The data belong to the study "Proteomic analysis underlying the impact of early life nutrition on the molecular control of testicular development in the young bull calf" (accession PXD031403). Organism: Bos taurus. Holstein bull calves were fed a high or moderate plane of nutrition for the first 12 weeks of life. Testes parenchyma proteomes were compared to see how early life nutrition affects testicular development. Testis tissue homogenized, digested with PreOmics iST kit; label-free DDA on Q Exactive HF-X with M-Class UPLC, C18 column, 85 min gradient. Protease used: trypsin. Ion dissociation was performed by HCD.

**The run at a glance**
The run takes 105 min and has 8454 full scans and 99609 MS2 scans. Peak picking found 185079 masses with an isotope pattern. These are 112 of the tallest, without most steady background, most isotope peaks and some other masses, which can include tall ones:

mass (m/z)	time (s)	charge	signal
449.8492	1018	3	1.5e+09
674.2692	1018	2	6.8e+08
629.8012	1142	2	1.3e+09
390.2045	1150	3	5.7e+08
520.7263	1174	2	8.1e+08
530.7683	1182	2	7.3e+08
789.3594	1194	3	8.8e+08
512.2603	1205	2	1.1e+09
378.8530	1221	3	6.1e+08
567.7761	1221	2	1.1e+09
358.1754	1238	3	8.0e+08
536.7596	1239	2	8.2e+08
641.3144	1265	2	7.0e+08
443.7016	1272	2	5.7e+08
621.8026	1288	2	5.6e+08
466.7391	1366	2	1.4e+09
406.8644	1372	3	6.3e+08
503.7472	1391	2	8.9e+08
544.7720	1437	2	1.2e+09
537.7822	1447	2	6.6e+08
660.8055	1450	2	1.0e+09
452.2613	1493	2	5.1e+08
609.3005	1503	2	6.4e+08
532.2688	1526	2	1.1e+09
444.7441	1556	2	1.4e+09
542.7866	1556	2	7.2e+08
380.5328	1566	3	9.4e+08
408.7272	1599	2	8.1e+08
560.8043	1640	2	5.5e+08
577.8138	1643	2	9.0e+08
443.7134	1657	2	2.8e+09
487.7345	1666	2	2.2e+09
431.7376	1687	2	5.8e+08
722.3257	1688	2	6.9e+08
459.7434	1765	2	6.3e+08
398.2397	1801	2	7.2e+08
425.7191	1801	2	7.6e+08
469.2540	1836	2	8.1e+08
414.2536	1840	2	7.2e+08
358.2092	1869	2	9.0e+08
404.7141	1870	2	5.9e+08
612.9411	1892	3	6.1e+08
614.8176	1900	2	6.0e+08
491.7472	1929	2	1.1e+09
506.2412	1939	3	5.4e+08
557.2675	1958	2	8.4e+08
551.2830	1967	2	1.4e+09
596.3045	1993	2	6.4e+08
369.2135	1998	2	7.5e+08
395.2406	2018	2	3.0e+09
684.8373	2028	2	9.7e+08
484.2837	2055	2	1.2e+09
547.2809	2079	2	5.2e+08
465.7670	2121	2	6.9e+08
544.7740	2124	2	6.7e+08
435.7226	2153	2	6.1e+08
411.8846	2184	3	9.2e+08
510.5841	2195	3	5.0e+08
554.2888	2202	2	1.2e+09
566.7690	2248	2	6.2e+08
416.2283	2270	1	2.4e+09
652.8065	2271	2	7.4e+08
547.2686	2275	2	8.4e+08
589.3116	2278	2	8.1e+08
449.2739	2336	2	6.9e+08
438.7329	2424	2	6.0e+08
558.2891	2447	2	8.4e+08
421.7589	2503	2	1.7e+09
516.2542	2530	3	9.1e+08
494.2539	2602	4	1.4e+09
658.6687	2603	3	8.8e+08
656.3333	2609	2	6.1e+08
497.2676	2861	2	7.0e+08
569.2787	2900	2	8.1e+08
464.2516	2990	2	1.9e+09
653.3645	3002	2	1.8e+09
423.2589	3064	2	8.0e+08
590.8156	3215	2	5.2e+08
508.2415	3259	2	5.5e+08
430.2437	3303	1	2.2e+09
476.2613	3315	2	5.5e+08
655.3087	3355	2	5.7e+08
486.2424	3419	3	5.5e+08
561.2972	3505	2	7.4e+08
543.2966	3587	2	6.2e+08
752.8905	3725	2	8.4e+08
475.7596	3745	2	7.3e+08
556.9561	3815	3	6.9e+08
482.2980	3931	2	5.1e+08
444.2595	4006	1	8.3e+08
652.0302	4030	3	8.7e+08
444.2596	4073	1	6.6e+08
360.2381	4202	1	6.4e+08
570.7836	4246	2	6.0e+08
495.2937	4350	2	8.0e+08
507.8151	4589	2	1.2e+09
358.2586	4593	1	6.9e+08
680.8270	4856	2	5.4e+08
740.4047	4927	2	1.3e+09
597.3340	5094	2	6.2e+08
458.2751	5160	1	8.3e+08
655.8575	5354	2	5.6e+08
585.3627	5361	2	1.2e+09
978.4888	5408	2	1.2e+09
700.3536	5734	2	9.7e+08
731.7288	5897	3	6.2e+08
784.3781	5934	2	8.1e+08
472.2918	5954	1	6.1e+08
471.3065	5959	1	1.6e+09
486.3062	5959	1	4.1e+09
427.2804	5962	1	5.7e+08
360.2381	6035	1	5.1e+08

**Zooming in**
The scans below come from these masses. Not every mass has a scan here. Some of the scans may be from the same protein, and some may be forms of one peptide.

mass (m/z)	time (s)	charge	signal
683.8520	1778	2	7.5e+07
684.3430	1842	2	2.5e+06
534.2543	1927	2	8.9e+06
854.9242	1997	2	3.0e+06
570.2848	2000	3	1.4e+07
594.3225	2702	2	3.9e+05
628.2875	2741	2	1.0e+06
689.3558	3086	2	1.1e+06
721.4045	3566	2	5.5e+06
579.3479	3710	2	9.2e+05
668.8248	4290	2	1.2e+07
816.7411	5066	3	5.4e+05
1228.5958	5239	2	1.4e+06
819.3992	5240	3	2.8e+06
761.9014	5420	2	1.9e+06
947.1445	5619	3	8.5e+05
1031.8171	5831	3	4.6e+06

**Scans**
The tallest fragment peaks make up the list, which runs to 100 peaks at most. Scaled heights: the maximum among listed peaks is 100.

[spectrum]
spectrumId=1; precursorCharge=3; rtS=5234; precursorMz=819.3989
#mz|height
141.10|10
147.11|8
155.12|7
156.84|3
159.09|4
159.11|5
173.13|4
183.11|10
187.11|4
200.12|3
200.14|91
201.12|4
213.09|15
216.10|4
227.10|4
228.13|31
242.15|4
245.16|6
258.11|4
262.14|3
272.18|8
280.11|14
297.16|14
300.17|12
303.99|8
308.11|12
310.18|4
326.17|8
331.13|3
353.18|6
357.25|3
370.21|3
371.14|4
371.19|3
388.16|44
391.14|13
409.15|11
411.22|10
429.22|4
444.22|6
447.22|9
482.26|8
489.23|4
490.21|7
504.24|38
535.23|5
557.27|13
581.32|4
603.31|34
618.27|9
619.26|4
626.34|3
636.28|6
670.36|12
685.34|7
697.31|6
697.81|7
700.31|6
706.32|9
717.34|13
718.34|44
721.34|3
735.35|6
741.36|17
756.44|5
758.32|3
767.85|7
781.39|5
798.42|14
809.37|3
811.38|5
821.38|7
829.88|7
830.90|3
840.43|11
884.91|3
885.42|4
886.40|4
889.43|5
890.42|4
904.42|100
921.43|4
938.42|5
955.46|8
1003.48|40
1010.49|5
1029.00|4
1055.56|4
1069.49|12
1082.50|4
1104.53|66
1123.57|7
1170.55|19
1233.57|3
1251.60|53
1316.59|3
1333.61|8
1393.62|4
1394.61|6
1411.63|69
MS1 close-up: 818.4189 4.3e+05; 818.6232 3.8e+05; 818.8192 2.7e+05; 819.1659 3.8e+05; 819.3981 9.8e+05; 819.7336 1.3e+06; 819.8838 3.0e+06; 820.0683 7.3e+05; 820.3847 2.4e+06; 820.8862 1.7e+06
Proposed peptide: IWEQIQPDLYTNDVC[+57.0215]VATYK
Estimated confidence: firm, 99%
Protein: Aminoacyl tRNA synthetase complex interacting multifunctional protein 1 (AIMP1, Q3ZBX5)
Peak identities: y1 (147.11), imm W (159.09), a2 (272.18), b2 (300.17), y2 (310.18), y6 2+ (371.19), y3 (411.22), b3 (429.22), y4 (482.26), b4 (557.27), y5 (581.32), b5 (670.36), y6 (741.36), b6-NH3 (781.39), b6 (798.42), y14-NH3 2+ (821.38), y14 2+ (829.88), y7 (840.43), y15-H2O 2+ (884.91), y15-NH3 2+ (885.42), y8-NH3 (938.42), y8 (955.46), b8 (1010.49), y9 (1069.49), b9 (1123.57), y10 (1170.55), y11-NH3 (1316.59), y11 (1333.61)
Probably co-isolated: NIC[+57.0215]FTVWDVGGQDK/2 at m/z 819.88, with b2 (228.13), y2 (262.14), b3 (388.16), y4 (447.22), y5 (504.24), b4 (535.23), y6 (603.31), b5 (636.28), y7 (718.34), b6 (735.35), y8 (904.42), b7 (921.43), y9 (1003.48), y10 (1104.53), y11 (1251.60), y12 (1411.63)

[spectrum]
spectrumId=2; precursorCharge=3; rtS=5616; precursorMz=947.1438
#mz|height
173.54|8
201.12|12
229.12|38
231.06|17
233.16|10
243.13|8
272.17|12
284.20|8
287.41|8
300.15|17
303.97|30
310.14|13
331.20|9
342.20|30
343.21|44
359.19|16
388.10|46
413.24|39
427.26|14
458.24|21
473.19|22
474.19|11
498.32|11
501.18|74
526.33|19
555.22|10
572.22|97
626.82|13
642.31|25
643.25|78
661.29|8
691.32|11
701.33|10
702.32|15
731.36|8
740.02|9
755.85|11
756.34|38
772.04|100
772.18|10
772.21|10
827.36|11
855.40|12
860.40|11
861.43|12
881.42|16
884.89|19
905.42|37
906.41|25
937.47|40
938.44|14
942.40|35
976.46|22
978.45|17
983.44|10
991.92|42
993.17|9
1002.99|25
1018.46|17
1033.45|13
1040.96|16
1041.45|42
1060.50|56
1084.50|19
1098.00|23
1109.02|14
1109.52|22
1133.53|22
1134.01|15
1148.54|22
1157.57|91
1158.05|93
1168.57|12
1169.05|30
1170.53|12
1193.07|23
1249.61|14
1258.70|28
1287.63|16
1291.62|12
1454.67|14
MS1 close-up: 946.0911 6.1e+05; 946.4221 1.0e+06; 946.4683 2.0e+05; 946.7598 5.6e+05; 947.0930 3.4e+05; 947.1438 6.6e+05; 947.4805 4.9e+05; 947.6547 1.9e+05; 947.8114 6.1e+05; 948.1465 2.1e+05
Proposed peptide: VEILAPPN[+0.9840]GSVPGDRITFDAFPGEPDK
Estimated confidence: good, 90%
Protein: Aminoacyl tRNA synthetase complex interacting multifunctional protein 1 (AIMP1, Q3ZBX5)
Peak identities: a2 (201.12), b2 (229.12), internal PPN[+0.9840] (310.14), b3 (342.20), y3 (359.19), internal EILA (427.26), b5 (526.33), y6 (642.31), y8 (860.40), y16 2+ (881.42), y19 2+ (1002.99), y20 2+ (1060.50), y21 2+ (1109.02), y21 2+ 13C (1109.52), y22-H2O 2+ (1148.54), y22 2+ (1157.57), y23 2+ (1193.07), y24 2+ (1249.61)

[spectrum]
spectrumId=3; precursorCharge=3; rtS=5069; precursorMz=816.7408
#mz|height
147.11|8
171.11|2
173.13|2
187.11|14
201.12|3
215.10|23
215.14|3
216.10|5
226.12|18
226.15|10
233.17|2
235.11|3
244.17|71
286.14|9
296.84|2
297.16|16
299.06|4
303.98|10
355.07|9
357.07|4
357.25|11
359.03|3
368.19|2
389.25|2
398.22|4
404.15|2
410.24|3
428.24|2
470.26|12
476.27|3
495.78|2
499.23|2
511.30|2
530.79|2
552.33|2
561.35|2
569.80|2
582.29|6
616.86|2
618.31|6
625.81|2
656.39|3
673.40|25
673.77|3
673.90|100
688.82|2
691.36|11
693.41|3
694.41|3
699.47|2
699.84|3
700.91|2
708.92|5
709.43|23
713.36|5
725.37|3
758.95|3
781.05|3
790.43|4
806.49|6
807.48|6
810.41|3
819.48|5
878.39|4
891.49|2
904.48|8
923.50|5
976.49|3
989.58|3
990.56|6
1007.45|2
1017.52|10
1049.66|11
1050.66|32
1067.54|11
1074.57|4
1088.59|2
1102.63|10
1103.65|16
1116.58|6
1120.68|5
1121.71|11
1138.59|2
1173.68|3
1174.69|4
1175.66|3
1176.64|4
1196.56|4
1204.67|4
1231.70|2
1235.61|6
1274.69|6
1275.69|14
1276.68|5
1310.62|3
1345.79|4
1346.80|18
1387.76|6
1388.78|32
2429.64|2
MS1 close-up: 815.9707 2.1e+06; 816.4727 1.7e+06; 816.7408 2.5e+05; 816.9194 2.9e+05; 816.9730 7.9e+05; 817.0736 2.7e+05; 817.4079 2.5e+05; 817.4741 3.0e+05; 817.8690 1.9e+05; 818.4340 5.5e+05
Proposed peptide: LFHISDPLSGANEYNVNTDTLK
Estimated confidence: good, 90%
Protein: Ribosomal protein S6 kinase C1 (RPS6KC1, A0A3Q1LWG3)
Peak identities: y1 (147.11), a2 (233.17), b3 (398.22), y4 (476.27), b4 (511.30), b11 2+ (569.80), b12-NH3 2+ (618.31), y6 (691.36), b6 (713.36), y7 (790.43), b7 (810.41), y8 (904.48), b8 (923.50), b10 (1067.54), b11 (1138.59), y10 (1196.56), b12-NH3 (1235.61), y11 (1310.62)
Probably co-isolated: DVAPQAPVHFLVIPK/2 at m/z 815.97, with b2 (215.10), y2 (244.17), b3 (286.14), y3 (357.25), b6 (582.29), y10 (1120.68), b12 (1274.69), y12 (1345.79), b13 (1387.76)

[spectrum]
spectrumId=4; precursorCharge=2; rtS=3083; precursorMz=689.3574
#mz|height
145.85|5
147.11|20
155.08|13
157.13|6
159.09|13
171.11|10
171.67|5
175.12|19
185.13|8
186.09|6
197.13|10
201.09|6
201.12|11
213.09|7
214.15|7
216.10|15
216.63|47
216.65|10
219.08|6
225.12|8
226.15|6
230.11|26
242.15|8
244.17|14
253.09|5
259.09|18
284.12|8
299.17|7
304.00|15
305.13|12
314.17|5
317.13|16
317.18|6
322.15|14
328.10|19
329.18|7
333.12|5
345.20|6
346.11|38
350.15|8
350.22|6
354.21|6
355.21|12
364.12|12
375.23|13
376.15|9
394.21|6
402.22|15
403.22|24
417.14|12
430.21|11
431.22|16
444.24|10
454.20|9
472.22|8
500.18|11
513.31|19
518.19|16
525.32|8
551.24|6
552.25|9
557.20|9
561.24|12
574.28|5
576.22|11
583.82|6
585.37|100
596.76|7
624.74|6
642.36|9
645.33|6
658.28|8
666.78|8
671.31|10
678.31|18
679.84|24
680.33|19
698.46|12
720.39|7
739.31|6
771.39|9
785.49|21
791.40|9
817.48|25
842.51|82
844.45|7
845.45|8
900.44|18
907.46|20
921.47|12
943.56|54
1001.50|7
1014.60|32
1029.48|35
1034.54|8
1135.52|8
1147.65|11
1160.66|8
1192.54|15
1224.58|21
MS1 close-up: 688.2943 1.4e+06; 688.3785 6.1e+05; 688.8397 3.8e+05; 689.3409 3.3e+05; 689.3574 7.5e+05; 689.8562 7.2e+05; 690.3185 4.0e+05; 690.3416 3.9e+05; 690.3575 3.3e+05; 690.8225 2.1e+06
Proposed peptide: ESM[+15.9949]ATGSIPITVR
Estimated confidence: firm, 99%
Protein: DNA replication licensing factor MCM2 (MCM2, A0AAA9RUK3)
Peak identities: y1 (175.12), internal ATG (230.11), b3-H2O (346.11), b3 (364.12), y3 (375.23), b4-H2O (417.14), b5-H2O (518.19), y5 (585.37), y6 (698.46), y7 (785.49), y8 (842.51), y9 (943.56)

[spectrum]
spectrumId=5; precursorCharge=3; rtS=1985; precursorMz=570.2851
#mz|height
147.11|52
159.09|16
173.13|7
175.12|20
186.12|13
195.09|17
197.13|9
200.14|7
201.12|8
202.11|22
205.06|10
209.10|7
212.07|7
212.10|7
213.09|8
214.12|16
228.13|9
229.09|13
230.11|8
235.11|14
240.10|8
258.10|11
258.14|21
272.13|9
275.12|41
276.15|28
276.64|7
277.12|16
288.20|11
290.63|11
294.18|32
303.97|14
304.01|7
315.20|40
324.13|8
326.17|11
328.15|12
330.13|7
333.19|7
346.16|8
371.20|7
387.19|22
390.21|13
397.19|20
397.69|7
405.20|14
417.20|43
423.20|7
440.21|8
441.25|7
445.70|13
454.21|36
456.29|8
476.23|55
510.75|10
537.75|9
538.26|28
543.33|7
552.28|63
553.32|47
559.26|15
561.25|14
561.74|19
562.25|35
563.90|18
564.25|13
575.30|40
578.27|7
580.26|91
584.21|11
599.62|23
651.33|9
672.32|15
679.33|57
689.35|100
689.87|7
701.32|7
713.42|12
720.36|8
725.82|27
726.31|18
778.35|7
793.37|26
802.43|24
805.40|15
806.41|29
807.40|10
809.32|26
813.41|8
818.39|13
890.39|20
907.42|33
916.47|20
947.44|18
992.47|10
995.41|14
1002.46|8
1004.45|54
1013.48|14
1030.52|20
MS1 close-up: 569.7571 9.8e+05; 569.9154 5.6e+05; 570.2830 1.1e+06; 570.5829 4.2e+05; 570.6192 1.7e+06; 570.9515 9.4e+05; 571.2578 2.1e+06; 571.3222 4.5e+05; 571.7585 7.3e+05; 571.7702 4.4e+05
Proposed peptide: HHAAYVNNLNVAEEK
Estimated confidence: firm, 99%
Protein: Superoxide dismutase [Mn], mitochondrial (SOD2, P41976)
Peak identities: y1 (147.11), internal VN-CO (186.12), internal NL-CO (200.14), b4 2+ (209.10), internal VN (214.12), internal NL (228.13), internal NN (229.09), internal AY (235.11), y2-H2O (258.14), b2 (275.12), y2 (276.15), b5 2+ (290.63), b3-H2O (328.15), internal AEE (330.13), b3 (346.16), y3-H2O (387.19), b7 2+ (397.19), y3 (405.20), b4 (417.20), b8-NH3 2+ (445.70), b8 2+ (454.21), y4 (476.23), b9 2+ (510.75), b10-NH3 2+ (559.26), b5-H2O (562.25), y5 (575.30), b5 (580.26), a6 (651.33), y6-NH3 (672.32), b6 (679.33), y6 (689.35), b7 (793.37), y7 (802.43), b8-NH3 (890.39), b8 (907.42), y8 (916.47), y9-NH3 (1013.48), y9 (1030.52)

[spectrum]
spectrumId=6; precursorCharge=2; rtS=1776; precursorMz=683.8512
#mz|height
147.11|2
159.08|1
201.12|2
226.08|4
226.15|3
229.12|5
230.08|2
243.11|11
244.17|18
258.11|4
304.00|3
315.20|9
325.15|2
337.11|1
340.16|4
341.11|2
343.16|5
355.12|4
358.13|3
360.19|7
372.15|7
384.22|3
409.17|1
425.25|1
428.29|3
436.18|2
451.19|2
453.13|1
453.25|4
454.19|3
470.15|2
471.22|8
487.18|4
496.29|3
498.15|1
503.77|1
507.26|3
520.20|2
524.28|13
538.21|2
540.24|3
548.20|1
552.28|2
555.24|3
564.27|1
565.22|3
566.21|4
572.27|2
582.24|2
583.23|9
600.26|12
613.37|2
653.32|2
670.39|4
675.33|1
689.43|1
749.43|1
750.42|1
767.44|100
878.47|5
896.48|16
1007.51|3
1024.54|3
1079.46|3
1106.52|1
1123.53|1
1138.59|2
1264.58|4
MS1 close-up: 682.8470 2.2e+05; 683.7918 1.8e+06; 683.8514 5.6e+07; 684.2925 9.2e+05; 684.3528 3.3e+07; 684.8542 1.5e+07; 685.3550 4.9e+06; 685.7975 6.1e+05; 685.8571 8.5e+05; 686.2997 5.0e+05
Proposed peptide: LDNQEPGGQIAPK
Estimated confidence: firm, 99%
Protein: Alpha-2-antiplasmin (SERPINF2, P28800)
Peak identities: y1 (147.11), a2 (201.12), y2-H2O (226.15), b2 (229.12), internal DN (230.08), internal NQ (243.11), y2 (244.17), internal QE (258.11), y3 (315.20), b3-H2O (325.15), internal PGGQ (340.16), b3 (343.16), internal DNQ (358.13), internal NQE (372.15), y8 2+ (384.22), y4 (428.29), b4-NH3 (454.19), b4 (471.22), internal DNQE (487.18), y10-H2O 2+ (503.77), internal PGGQIA (524.28), a5 (572.27), b5-H2O (582.24), b5-NH3 (583.23), b5 (600.26), y6 (613.37), y7 (670.39), precursor-NH3 2+ (675.33), y8-NH3 (750.42), y8 (767.44), y9-H2O (878.47), y9 (896.48), y10-NH3 (1007.51), y10 (1024.54), b11-NH3 (1106.52), b11 (1123.53), y11 (1138.59)

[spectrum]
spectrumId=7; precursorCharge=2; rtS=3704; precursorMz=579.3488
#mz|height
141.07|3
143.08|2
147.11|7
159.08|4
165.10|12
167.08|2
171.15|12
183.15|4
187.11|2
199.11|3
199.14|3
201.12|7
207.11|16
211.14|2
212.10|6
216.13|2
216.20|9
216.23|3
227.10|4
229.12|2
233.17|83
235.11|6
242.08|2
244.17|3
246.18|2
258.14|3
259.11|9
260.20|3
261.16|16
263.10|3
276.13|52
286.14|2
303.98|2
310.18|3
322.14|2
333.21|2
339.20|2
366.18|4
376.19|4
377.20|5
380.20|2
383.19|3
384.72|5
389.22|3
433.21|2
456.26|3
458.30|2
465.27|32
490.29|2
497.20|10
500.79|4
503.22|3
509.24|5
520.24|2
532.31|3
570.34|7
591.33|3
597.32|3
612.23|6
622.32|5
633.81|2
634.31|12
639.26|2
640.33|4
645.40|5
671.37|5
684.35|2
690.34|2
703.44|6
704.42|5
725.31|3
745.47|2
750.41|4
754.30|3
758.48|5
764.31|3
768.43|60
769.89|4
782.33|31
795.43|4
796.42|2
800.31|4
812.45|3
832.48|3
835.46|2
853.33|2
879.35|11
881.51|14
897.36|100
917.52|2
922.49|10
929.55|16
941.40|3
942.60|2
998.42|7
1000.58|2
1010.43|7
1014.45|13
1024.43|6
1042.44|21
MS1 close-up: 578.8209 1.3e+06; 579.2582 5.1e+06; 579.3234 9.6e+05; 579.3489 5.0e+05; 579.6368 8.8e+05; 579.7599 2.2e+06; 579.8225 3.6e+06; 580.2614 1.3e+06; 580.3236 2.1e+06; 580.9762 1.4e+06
Proposed peptide: QSALLINGTLK
Estimated confidence: good, 90%
Protein: SWI/SNF related, matrix associated, actin dependent regulator of chromatin, subfamily a, member 2 (SMARCA2, A0A3Q1LRS4)
Peak identities: y1 (147.11), y5-NH3 2+ (258.14), y2 (260.20), b4-NH3 (383.19), y5 (532.31), precursor-H2O 2+ (570.34), y6 (645.40), y7 (758.48), y9 (942.60)
Probably co-isolated: FQIPPNAELK/2 at m/z 578.82, with b2 (276.13), b3 (389.22), y6 (671.37), y7 (768.43), y8 (881.51)

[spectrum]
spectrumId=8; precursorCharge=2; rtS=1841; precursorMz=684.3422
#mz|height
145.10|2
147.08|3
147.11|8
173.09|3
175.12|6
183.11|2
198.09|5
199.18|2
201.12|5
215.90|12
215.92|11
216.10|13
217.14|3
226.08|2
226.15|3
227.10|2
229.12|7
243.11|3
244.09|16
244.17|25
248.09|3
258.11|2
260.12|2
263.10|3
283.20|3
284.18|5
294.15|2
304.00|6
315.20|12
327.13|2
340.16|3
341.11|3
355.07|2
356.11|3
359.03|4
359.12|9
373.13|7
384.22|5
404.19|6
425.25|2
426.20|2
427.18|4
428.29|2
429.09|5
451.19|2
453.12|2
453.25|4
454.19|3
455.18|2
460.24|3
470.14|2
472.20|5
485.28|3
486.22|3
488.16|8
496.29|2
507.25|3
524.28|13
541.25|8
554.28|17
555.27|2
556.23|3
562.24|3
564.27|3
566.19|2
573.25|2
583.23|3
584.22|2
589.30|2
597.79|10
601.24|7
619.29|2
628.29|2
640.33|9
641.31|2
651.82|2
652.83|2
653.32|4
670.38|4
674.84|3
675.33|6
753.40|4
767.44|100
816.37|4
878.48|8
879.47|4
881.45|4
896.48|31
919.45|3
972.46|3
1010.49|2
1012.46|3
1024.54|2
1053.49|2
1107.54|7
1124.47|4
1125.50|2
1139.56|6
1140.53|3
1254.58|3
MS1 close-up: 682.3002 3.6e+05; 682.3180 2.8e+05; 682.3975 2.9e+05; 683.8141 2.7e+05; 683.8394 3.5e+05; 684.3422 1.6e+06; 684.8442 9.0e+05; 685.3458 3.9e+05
Against scan 6, this peptide measures about 0.98 Da heavier. Shared peaks include scan 6's y2, y3, y4, y7, y8, y8 2+, y9 and y10. Shifted by that mass: scan 6's b4 to 472.20, b5 to 601.24, y11 to 1139.56.
Proposed peptide: LDN[+0.9840]QEPGGQIAPK
Estimated confidence: good, 95%
Close rivals: LDNQ[+0.9840]EPGGQIAPK [speculative, 5%]
Localization is not certain.
Protein: Alpha-2-antiplasmin (SERPINF2, P28800)
Peak identities, assuming the first: y1 (147.11), a2 (201.12), internal N[+0.9840]Q-CO (216.10), y2-H2O (226.15), internal EP (227.10), b2 (229.12), internal GGQ (243.11), internal N[+0.9840]Q (244.09), y2 (244.17), internal QE (258.11), y3 (315.20), internal PGGQ (340.16), internal DN[+0.9840]Q (359.12), internal N[+0.9840]QE (373.13), y8 2+ (384.22), y4 (428.29), internal PGGQI (453.25), b4-H2O (454.19), b4-NH3 (455.18), b4 (472.20), internal DN[+0.9840]QE (488.16), internal PGGQIA (524.28), a5 (573.25), b5-H2O (583.23), b5-NH3 (584.22), b5 (601.24), y12-NH3 2+ (619.29), y7 (670.38), precursor-H2O 2+ (675.33), y8 (767.44), y9-H2O (878.48), y9-NH3 (879.47), y9 (896.48), y10 (1024.54), b10 (1053.49), y11 (1139.56), y12 (1254.58)

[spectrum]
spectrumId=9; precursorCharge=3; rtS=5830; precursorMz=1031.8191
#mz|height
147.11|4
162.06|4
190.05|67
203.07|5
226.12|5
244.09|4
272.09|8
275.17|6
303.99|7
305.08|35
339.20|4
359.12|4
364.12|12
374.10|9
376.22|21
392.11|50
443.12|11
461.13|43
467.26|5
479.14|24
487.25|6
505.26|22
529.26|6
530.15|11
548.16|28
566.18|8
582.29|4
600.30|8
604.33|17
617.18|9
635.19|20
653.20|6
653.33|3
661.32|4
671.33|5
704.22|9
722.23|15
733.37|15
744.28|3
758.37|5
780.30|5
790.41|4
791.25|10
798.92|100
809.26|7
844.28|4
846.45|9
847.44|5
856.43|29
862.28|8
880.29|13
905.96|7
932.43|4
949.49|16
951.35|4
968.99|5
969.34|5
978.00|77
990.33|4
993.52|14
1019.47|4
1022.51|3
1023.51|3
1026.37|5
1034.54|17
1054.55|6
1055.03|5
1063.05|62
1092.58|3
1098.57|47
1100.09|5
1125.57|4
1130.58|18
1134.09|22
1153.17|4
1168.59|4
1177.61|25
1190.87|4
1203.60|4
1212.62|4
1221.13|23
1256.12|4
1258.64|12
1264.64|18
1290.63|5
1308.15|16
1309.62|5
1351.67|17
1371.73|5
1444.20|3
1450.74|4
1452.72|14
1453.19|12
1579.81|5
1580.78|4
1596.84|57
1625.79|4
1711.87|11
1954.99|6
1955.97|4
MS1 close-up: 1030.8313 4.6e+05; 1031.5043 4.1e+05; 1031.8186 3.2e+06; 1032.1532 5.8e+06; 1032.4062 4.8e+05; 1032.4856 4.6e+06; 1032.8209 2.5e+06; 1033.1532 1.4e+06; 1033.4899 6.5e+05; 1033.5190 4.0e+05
Proposed peptide: [+42.0106]-M[+15.9949]DSSSSSSAAGLGSVDPQLQHFIEVETQK
Estimated confidence: firm, 99%
Protein: Mitochondrial import inner membrane translocase subunit Tim8 A (TIMM8A, Q3ZBS8)
Peak identities: y1 (147.11), a1 (162.06), b1 (190.05), internal DS (203.07), internal PQ (226.12), y2 (275.17), b2 (305.08), internal PQL (339.20), a3 (364.12), b3-H2O (374.10), y3 (376.22), b3 (392.11), b4-H2O (461.13), internal PQLQ (467.26), b4 (479.14), y4-H2O (487.25), y4 (505.26), b5-H2O (548.16), b5 (566.18), y5 (604.33), b6-H2O (635.19), b6 (653.20), b7-H2O (722.23), y6 (733.37), y13-NH3 2+ (790.41), y13 2+ (798.92), b8-H2O (809.26), y7 (846.45), y14-H2O 2+ (847.44), y14 2+ (856.43), b9-H2O (880.29), y15 2+ (905.96), y16 2+ (949.49), b10-H2O (951.35), y17-H2O 2+ (968.99), b10 (969.34), y17 2+ (978.00), y8 (993.52), b11 (1026.37), y18 2+ (1034.54), y19 2+ (1063.05), y20 2+ (1098.57), y21-NH3 2+ (1125.57), y9 (1130.58), y21 2+ (1134.09), y22-H2O 2+ (1168.59), y22 2+ (1177.61), y23-NH3 2+ (1212.62), y23 2+ (1221.13), y24-NH3 2+ (1256.12), y10 (1258.64), y24 2+ (1264.64), y25 2+ (1308.15), y26 2+ (1351.67), y11 (1371.73), y28-NH3 2+ (1444.20), y13-NH3 (1579.81), y13 (1596.84), y14 (1711.87), y17 (1954.99)

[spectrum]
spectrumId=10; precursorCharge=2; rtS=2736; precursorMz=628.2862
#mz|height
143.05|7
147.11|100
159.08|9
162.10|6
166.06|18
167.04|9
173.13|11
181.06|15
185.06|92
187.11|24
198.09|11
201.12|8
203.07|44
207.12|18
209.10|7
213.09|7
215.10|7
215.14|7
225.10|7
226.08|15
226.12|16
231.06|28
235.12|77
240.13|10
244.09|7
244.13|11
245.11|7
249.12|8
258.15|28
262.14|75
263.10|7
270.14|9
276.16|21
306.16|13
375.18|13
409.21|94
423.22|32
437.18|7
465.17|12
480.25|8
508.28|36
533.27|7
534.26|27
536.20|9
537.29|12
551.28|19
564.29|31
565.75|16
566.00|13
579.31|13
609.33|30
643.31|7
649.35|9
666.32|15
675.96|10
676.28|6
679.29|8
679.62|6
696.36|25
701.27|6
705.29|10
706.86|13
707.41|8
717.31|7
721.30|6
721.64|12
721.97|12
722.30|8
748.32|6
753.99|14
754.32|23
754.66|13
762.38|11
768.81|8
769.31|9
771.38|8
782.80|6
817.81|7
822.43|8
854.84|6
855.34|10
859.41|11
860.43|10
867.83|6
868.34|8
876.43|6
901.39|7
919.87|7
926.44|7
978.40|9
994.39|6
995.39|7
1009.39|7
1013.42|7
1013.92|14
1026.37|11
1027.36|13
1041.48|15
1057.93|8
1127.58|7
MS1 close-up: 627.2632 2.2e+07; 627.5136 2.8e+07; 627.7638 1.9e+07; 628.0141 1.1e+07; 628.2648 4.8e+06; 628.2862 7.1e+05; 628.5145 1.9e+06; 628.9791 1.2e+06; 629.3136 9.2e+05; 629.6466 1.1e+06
Proposed peptide: DVDYSDALTEK
Estimated confidence: speculative, 30%
Protein: SWI/SNF related, matrix associated, actin dependent regulator of chromatin, subfamily a, member 2 (SMARCA2, A0A3Q1LRS4), if the peptide is right
Peak identities: y1 (147.11), a2 (187.11), b2 (215.10), y2-H2O (258.15), y2 (276.16), y8 (926.44), y9 (1041.48)

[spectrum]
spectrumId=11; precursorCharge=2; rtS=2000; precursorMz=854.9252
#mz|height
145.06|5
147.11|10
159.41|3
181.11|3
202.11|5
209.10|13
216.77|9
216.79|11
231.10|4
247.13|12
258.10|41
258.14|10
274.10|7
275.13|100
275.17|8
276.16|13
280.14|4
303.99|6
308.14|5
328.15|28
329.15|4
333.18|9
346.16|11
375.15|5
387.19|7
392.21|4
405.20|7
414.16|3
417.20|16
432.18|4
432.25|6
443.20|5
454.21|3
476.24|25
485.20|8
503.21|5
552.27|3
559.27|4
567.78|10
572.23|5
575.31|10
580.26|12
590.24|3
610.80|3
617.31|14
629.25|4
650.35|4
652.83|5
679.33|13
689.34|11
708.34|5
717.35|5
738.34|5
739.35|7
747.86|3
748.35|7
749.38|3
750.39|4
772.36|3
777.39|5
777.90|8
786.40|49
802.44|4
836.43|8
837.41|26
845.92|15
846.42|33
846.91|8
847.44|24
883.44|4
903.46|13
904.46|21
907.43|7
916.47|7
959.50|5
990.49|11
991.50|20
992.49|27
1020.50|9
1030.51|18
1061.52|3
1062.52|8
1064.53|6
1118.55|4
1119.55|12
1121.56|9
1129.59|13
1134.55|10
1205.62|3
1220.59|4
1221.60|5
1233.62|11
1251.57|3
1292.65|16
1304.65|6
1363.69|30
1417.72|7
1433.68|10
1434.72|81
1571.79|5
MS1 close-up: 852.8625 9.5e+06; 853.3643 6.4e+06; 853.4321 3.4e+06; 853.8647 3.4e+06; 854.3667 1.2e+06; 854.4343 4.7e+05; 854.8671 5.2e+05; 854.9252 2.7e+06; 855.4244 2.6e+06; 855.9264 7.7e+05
The same neutral mass as scan 5, in a different charge state and at about the same time. Shared peaks include that scan's y2, y3, y4, y5, y6, y7, y8 and y9.
Proposed peptide: HHAAYVNNLNVAEEK
Estimated confidence: firm, 99%
Protein: Superoxide dismutase [Mn], mitochondrial (SOD2, P41976)
Peak identities: y1 (147.11), internal HA-CO (181.11), internal HA (209.10), a2 (247.13), y2-H2O (258.14), b2 (275.13), y2 (276.16), internal HAA (280.14), b3-H2O (328.15), b3 (346.16), y3-H2O (387.19), y3 (405.20), b4 (417.20), internal HAAY (443.20), b8 2+ (454.21), y4 (476.24), b10-NH3 2+ (559.27), b10 2+ (567.78), y5 (575.31), b5 (580.26), b11 2+ (617.31), b12 2+ (652.83), b6 (679.33), y6 (689.34), b13-H2O 2+ (708.34), b13 2+ (717.35), y14-H2O 2+ (777.39), y14-H2O 2+ 13C (777.90), y14 2+ (786.40), y7 (802.44), precursor-H2O 2+ (845.92), precursor-NH3 2+ (846.42), b8 (907.43), y8 (916.47), b9 (1020.50), y9 (1030.51), y10 (1129.59), b10 (1134.55), a11 (1205.62), b11 (1233.62), y11 (1292.65), b12 (1304.65), y12 (1363.69), y13-NH3 (1417.72), b13 (1433.68), y13 (1434.72), y14 (1571.79)

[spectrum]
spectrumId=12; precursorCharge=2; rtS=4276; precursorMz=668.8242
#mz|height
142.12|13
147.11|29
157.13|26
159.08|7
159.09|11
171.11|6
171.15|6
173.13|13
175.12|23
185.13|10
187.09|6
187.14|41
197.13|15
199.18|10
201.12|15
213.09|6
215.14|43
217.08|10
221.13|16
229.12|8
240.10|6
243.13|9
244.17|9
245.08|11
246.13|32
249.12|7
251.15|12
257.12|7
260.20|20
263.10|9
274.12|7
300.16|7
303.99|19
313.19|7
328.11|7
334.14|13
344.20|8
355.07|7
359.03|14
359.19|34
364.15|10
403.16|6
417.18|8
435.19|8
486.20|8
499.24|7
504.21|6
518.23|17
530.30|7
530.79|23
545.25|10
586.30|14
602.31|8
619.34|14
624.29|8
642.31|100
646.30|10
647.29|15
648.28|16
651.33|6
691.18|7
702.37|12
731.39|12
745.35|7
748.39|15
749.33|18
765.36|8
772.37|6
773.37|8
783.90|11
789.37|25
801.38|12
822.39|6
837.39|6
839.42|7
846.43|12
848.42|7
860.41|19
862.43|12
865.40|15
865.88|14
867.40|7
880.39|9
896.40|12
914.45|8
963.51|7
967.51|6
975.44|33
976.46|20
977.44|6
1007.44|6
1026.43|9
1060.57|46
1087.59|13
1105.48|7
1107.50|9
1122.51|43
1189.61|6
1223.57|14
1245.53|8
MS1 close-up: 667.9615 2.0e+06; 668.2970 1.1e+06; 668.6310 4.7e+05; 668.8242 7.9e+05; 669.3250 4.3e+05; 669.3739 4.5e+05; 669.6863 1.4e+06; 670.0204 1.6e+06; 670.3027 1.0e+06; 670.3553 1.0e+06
Relative to scan 2, the neutral mass is about 1502.78 Da lighter. The peaks in common include that scan's y3, y6 and y8.
Proposed peptide: ITFDAFPGEPDK
Estimated confidence: firm, 99%
Protein: Aminoacyl tRNA synthetase complex interacting multifunctional protein 1 (AIMP1, Q3ZBX5)
Peak identities: y1 (147.11), a2 (187.14), b2-H2O (197.13), b2 (215.14), internal FDA (334.14), b3-H2O (344.20), y3 (359.19), internal TFD (364.15), internal TFDA (435.19), y5 (545.25), y6-H2O (624.29), y6 (642.31), y7 (789.37), y8 (860.41), y9 (975.44), y10-NH3 (1105.48), y10 (1122.51), y11 (1223.57)
Probably co-isolated: ALQQYTLEPSEKPFDLK/3 at m/z 669.69, with b2 (185.13), y2 (260.20), b3 (313.19), y8 (963.51), y9 (1060.57), y10 (1189.61)

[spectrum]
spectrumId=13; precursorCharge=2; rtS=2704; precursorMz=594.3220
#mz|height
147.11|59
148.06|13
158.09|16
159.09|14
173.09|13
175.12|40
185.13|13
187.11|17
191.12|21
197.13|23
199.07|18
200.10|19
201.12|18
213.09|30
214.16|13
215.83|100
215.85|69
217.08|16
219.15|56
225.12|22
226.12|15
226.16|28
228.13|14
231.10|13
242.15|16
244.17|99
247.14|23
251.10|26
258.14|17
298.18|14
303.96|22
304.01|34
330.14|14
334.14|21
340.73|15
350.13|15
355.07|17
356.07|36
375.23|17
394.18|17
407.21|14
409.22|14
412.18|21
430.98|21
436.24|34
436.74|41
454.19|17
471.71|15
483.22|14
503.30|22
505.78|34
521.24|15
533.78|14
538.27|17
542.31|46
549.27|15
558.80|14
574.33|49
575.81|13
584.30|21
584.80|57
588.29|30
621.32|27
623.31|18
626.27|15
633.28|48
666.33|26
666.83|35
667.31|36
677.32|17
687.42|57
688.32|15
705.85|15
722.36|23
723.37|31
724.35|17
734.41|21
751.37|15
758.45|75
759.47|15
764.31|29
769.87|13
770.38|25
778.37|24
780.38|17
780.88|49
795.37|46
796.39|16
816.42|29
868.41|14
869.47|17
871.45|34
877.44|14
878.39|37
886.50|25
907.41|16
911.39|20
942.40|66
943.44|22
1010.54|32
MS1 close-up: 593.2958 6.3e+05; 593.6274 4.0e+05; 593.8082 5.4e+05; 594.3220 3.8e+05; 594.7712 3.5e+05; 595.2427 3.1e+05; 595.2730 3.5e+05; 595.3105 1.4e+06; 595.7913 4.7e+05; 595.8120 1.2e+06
Proposed peptide: ETAQALAQLSR
Estimated confidence: firm, 99%
Protein: Exostosin-2 (EXT2, O77783)
Peak identities: y1-NH3 (158.09), y1 (175.12), b2-H2O (213.09), b2 (231.10), y3 (375.23), b4-H2O (412.18), b5-H2O (483.22), y4 (503.30), y5 (574.33), y6 (687.42), y7 (758.45), b8-NH3 (796.39), y8-NH3 (869.47), y8 (886.50)
Probably co-isolated: FVM[+15.9949]QEEFSR/2 at m/z 594.77, with b2 (247.14), b3 (394.18), y3 (409.22), y6 (795.37), y7 (942.40)

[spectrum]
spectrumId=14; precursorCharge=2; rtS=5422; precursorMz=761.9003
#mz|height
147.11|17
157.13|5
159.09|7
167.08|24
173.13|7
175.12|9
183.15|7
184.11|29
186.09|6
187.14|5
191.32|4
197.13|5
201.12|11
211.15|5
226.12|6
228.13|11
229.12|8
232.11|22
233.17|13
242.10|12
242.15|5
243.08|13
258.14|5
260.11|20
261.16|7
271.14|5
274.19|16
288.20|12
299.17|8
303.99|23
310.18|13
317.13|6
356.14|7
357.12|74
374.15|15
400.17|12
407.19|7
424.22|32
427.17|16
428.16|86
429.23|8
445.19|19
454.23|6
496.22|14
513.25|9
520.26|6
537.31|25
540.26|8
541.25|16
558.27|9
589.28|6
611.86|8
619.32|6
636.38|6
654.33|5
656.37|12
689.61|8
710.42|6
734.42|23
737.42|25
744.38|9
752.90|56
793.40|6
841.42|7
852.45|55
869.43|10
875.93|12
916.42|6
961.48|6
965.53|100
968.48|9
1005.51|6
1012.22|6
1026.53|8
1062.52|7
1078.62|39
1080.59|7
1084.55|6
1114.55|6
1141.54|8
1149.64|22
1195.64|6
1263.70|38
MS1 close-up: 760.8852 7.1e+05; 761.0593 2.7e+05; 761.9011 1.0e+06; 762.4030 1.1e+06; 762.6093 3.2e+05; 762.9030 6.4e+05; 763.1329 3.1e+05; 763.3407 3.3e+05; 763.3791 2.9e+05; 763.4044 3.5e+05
Proposed peptide: QMNAIIDTVINYK
Estimated confidence: firm, 99%
Protein: SWI/SNF related, matrix associated, actin dependent regulator of chromatin, subfamily a, member 2 (SMARCA2, A0A3Q1LRS4)
Peak identities: y1 (147.11), internal TV-CO (173.13), internal NA (186.09), internal TV (201.12), internal IN (228.13), internal ID (229.12), a2 (232.11), b2-H2O (242.10), b2-NH3 (243.08), b2 (260.11), internal NAI (299.17), y2 (310.18), internal MNA (317.13), b3-H2O (356.14), b3-NH3 (357.12), b3 (374.15), y3-NH3 (407.19), y3 (424.22), b4-H2O (427.17), b4-NH3 (428.16), b4 (445.19), y4 (537.31), b5-H2O (540.26), b5-NH3 (541.25), b5 (558.27), y5 (636.38), b6-NH3 (654.33), y6 (737.42), precursor-H2O 2+ (752.90), y7 (852.45), b8-H2O (869.43), y8 (965.53), b9-H2O (968.48), y9 (1078.62), y10 (1149.64), b11-H2O (1195.64), y11 (1263.70)

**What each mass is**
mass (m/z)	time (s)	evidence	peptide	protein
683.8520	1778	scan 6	LDNQEPGGQIAPK	SERPINF2
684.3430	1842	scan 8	LDN[+0.9840]QEPGGQIAPK (site uncertain)	SERPINF2
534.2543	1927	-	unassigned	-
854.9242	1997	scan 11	HHAAYVNNLNVAEEK	SOD2
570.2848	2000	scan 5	HHAAYVNNLNVAEEK	SOD2
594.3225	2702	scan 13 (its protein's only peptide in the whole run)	ETAQALAQLSR	EXT2 (rests on one peptide)
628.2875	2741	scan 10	DVDYSDALTEK (only a guess)	SMARCA2, if the peptide is right
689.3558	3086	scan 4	ESM[+15.9949]ATGSIPITVR	MCM2
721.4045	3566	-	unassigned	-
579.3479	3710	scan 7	QSALLINGTLK	SMARCA2
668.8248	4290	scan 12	ITFDAFPGEPDK	AIMP1
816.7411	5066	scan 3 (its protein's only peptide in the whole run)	LFHISDPLSGANEYNVNTDTLK	RPS6KC1 (rests on one peptide)
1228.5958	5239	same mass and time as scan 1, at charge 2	IWEQIQPDLYTNDVC[+57.0215]VATYK	AIMP1
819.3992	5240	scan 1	IWEQIQPDLYTNDVC[+57.0215]VATYK	AIMP1
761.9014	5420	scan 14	QMNAIIDTVINYK	SMARCA2
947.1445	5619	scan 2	VEILAPPN[+0.9840]GSVPGDRITFDAFPGEPDK	AIMP1
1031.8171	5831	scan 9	[+42.0106]-M[+15.9949]DSSSSSSAAGLGSVDPQLQHFIEVETQK	TIMM8A

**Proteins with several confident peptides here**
- Scans 1, 2 and 12: 3 peptides of Aminoacyl tRNA synthetase complex interacting multifunctional protein 1 (AIMP1, Q3ZBX5). These scans cover residues 246-272 and 280-299 of its 322 residues.
- Scans 7 and 14: 2 peptides of SWI/SNF related, matrix associated, actin dependent regulator of chromatin, subfamily a, member 2 (SMARCA2, A0A3Q1LRS4). These scans cover residues 697-707 and 1368-1380 of its 1572 residues. Scan 10 may belong here too.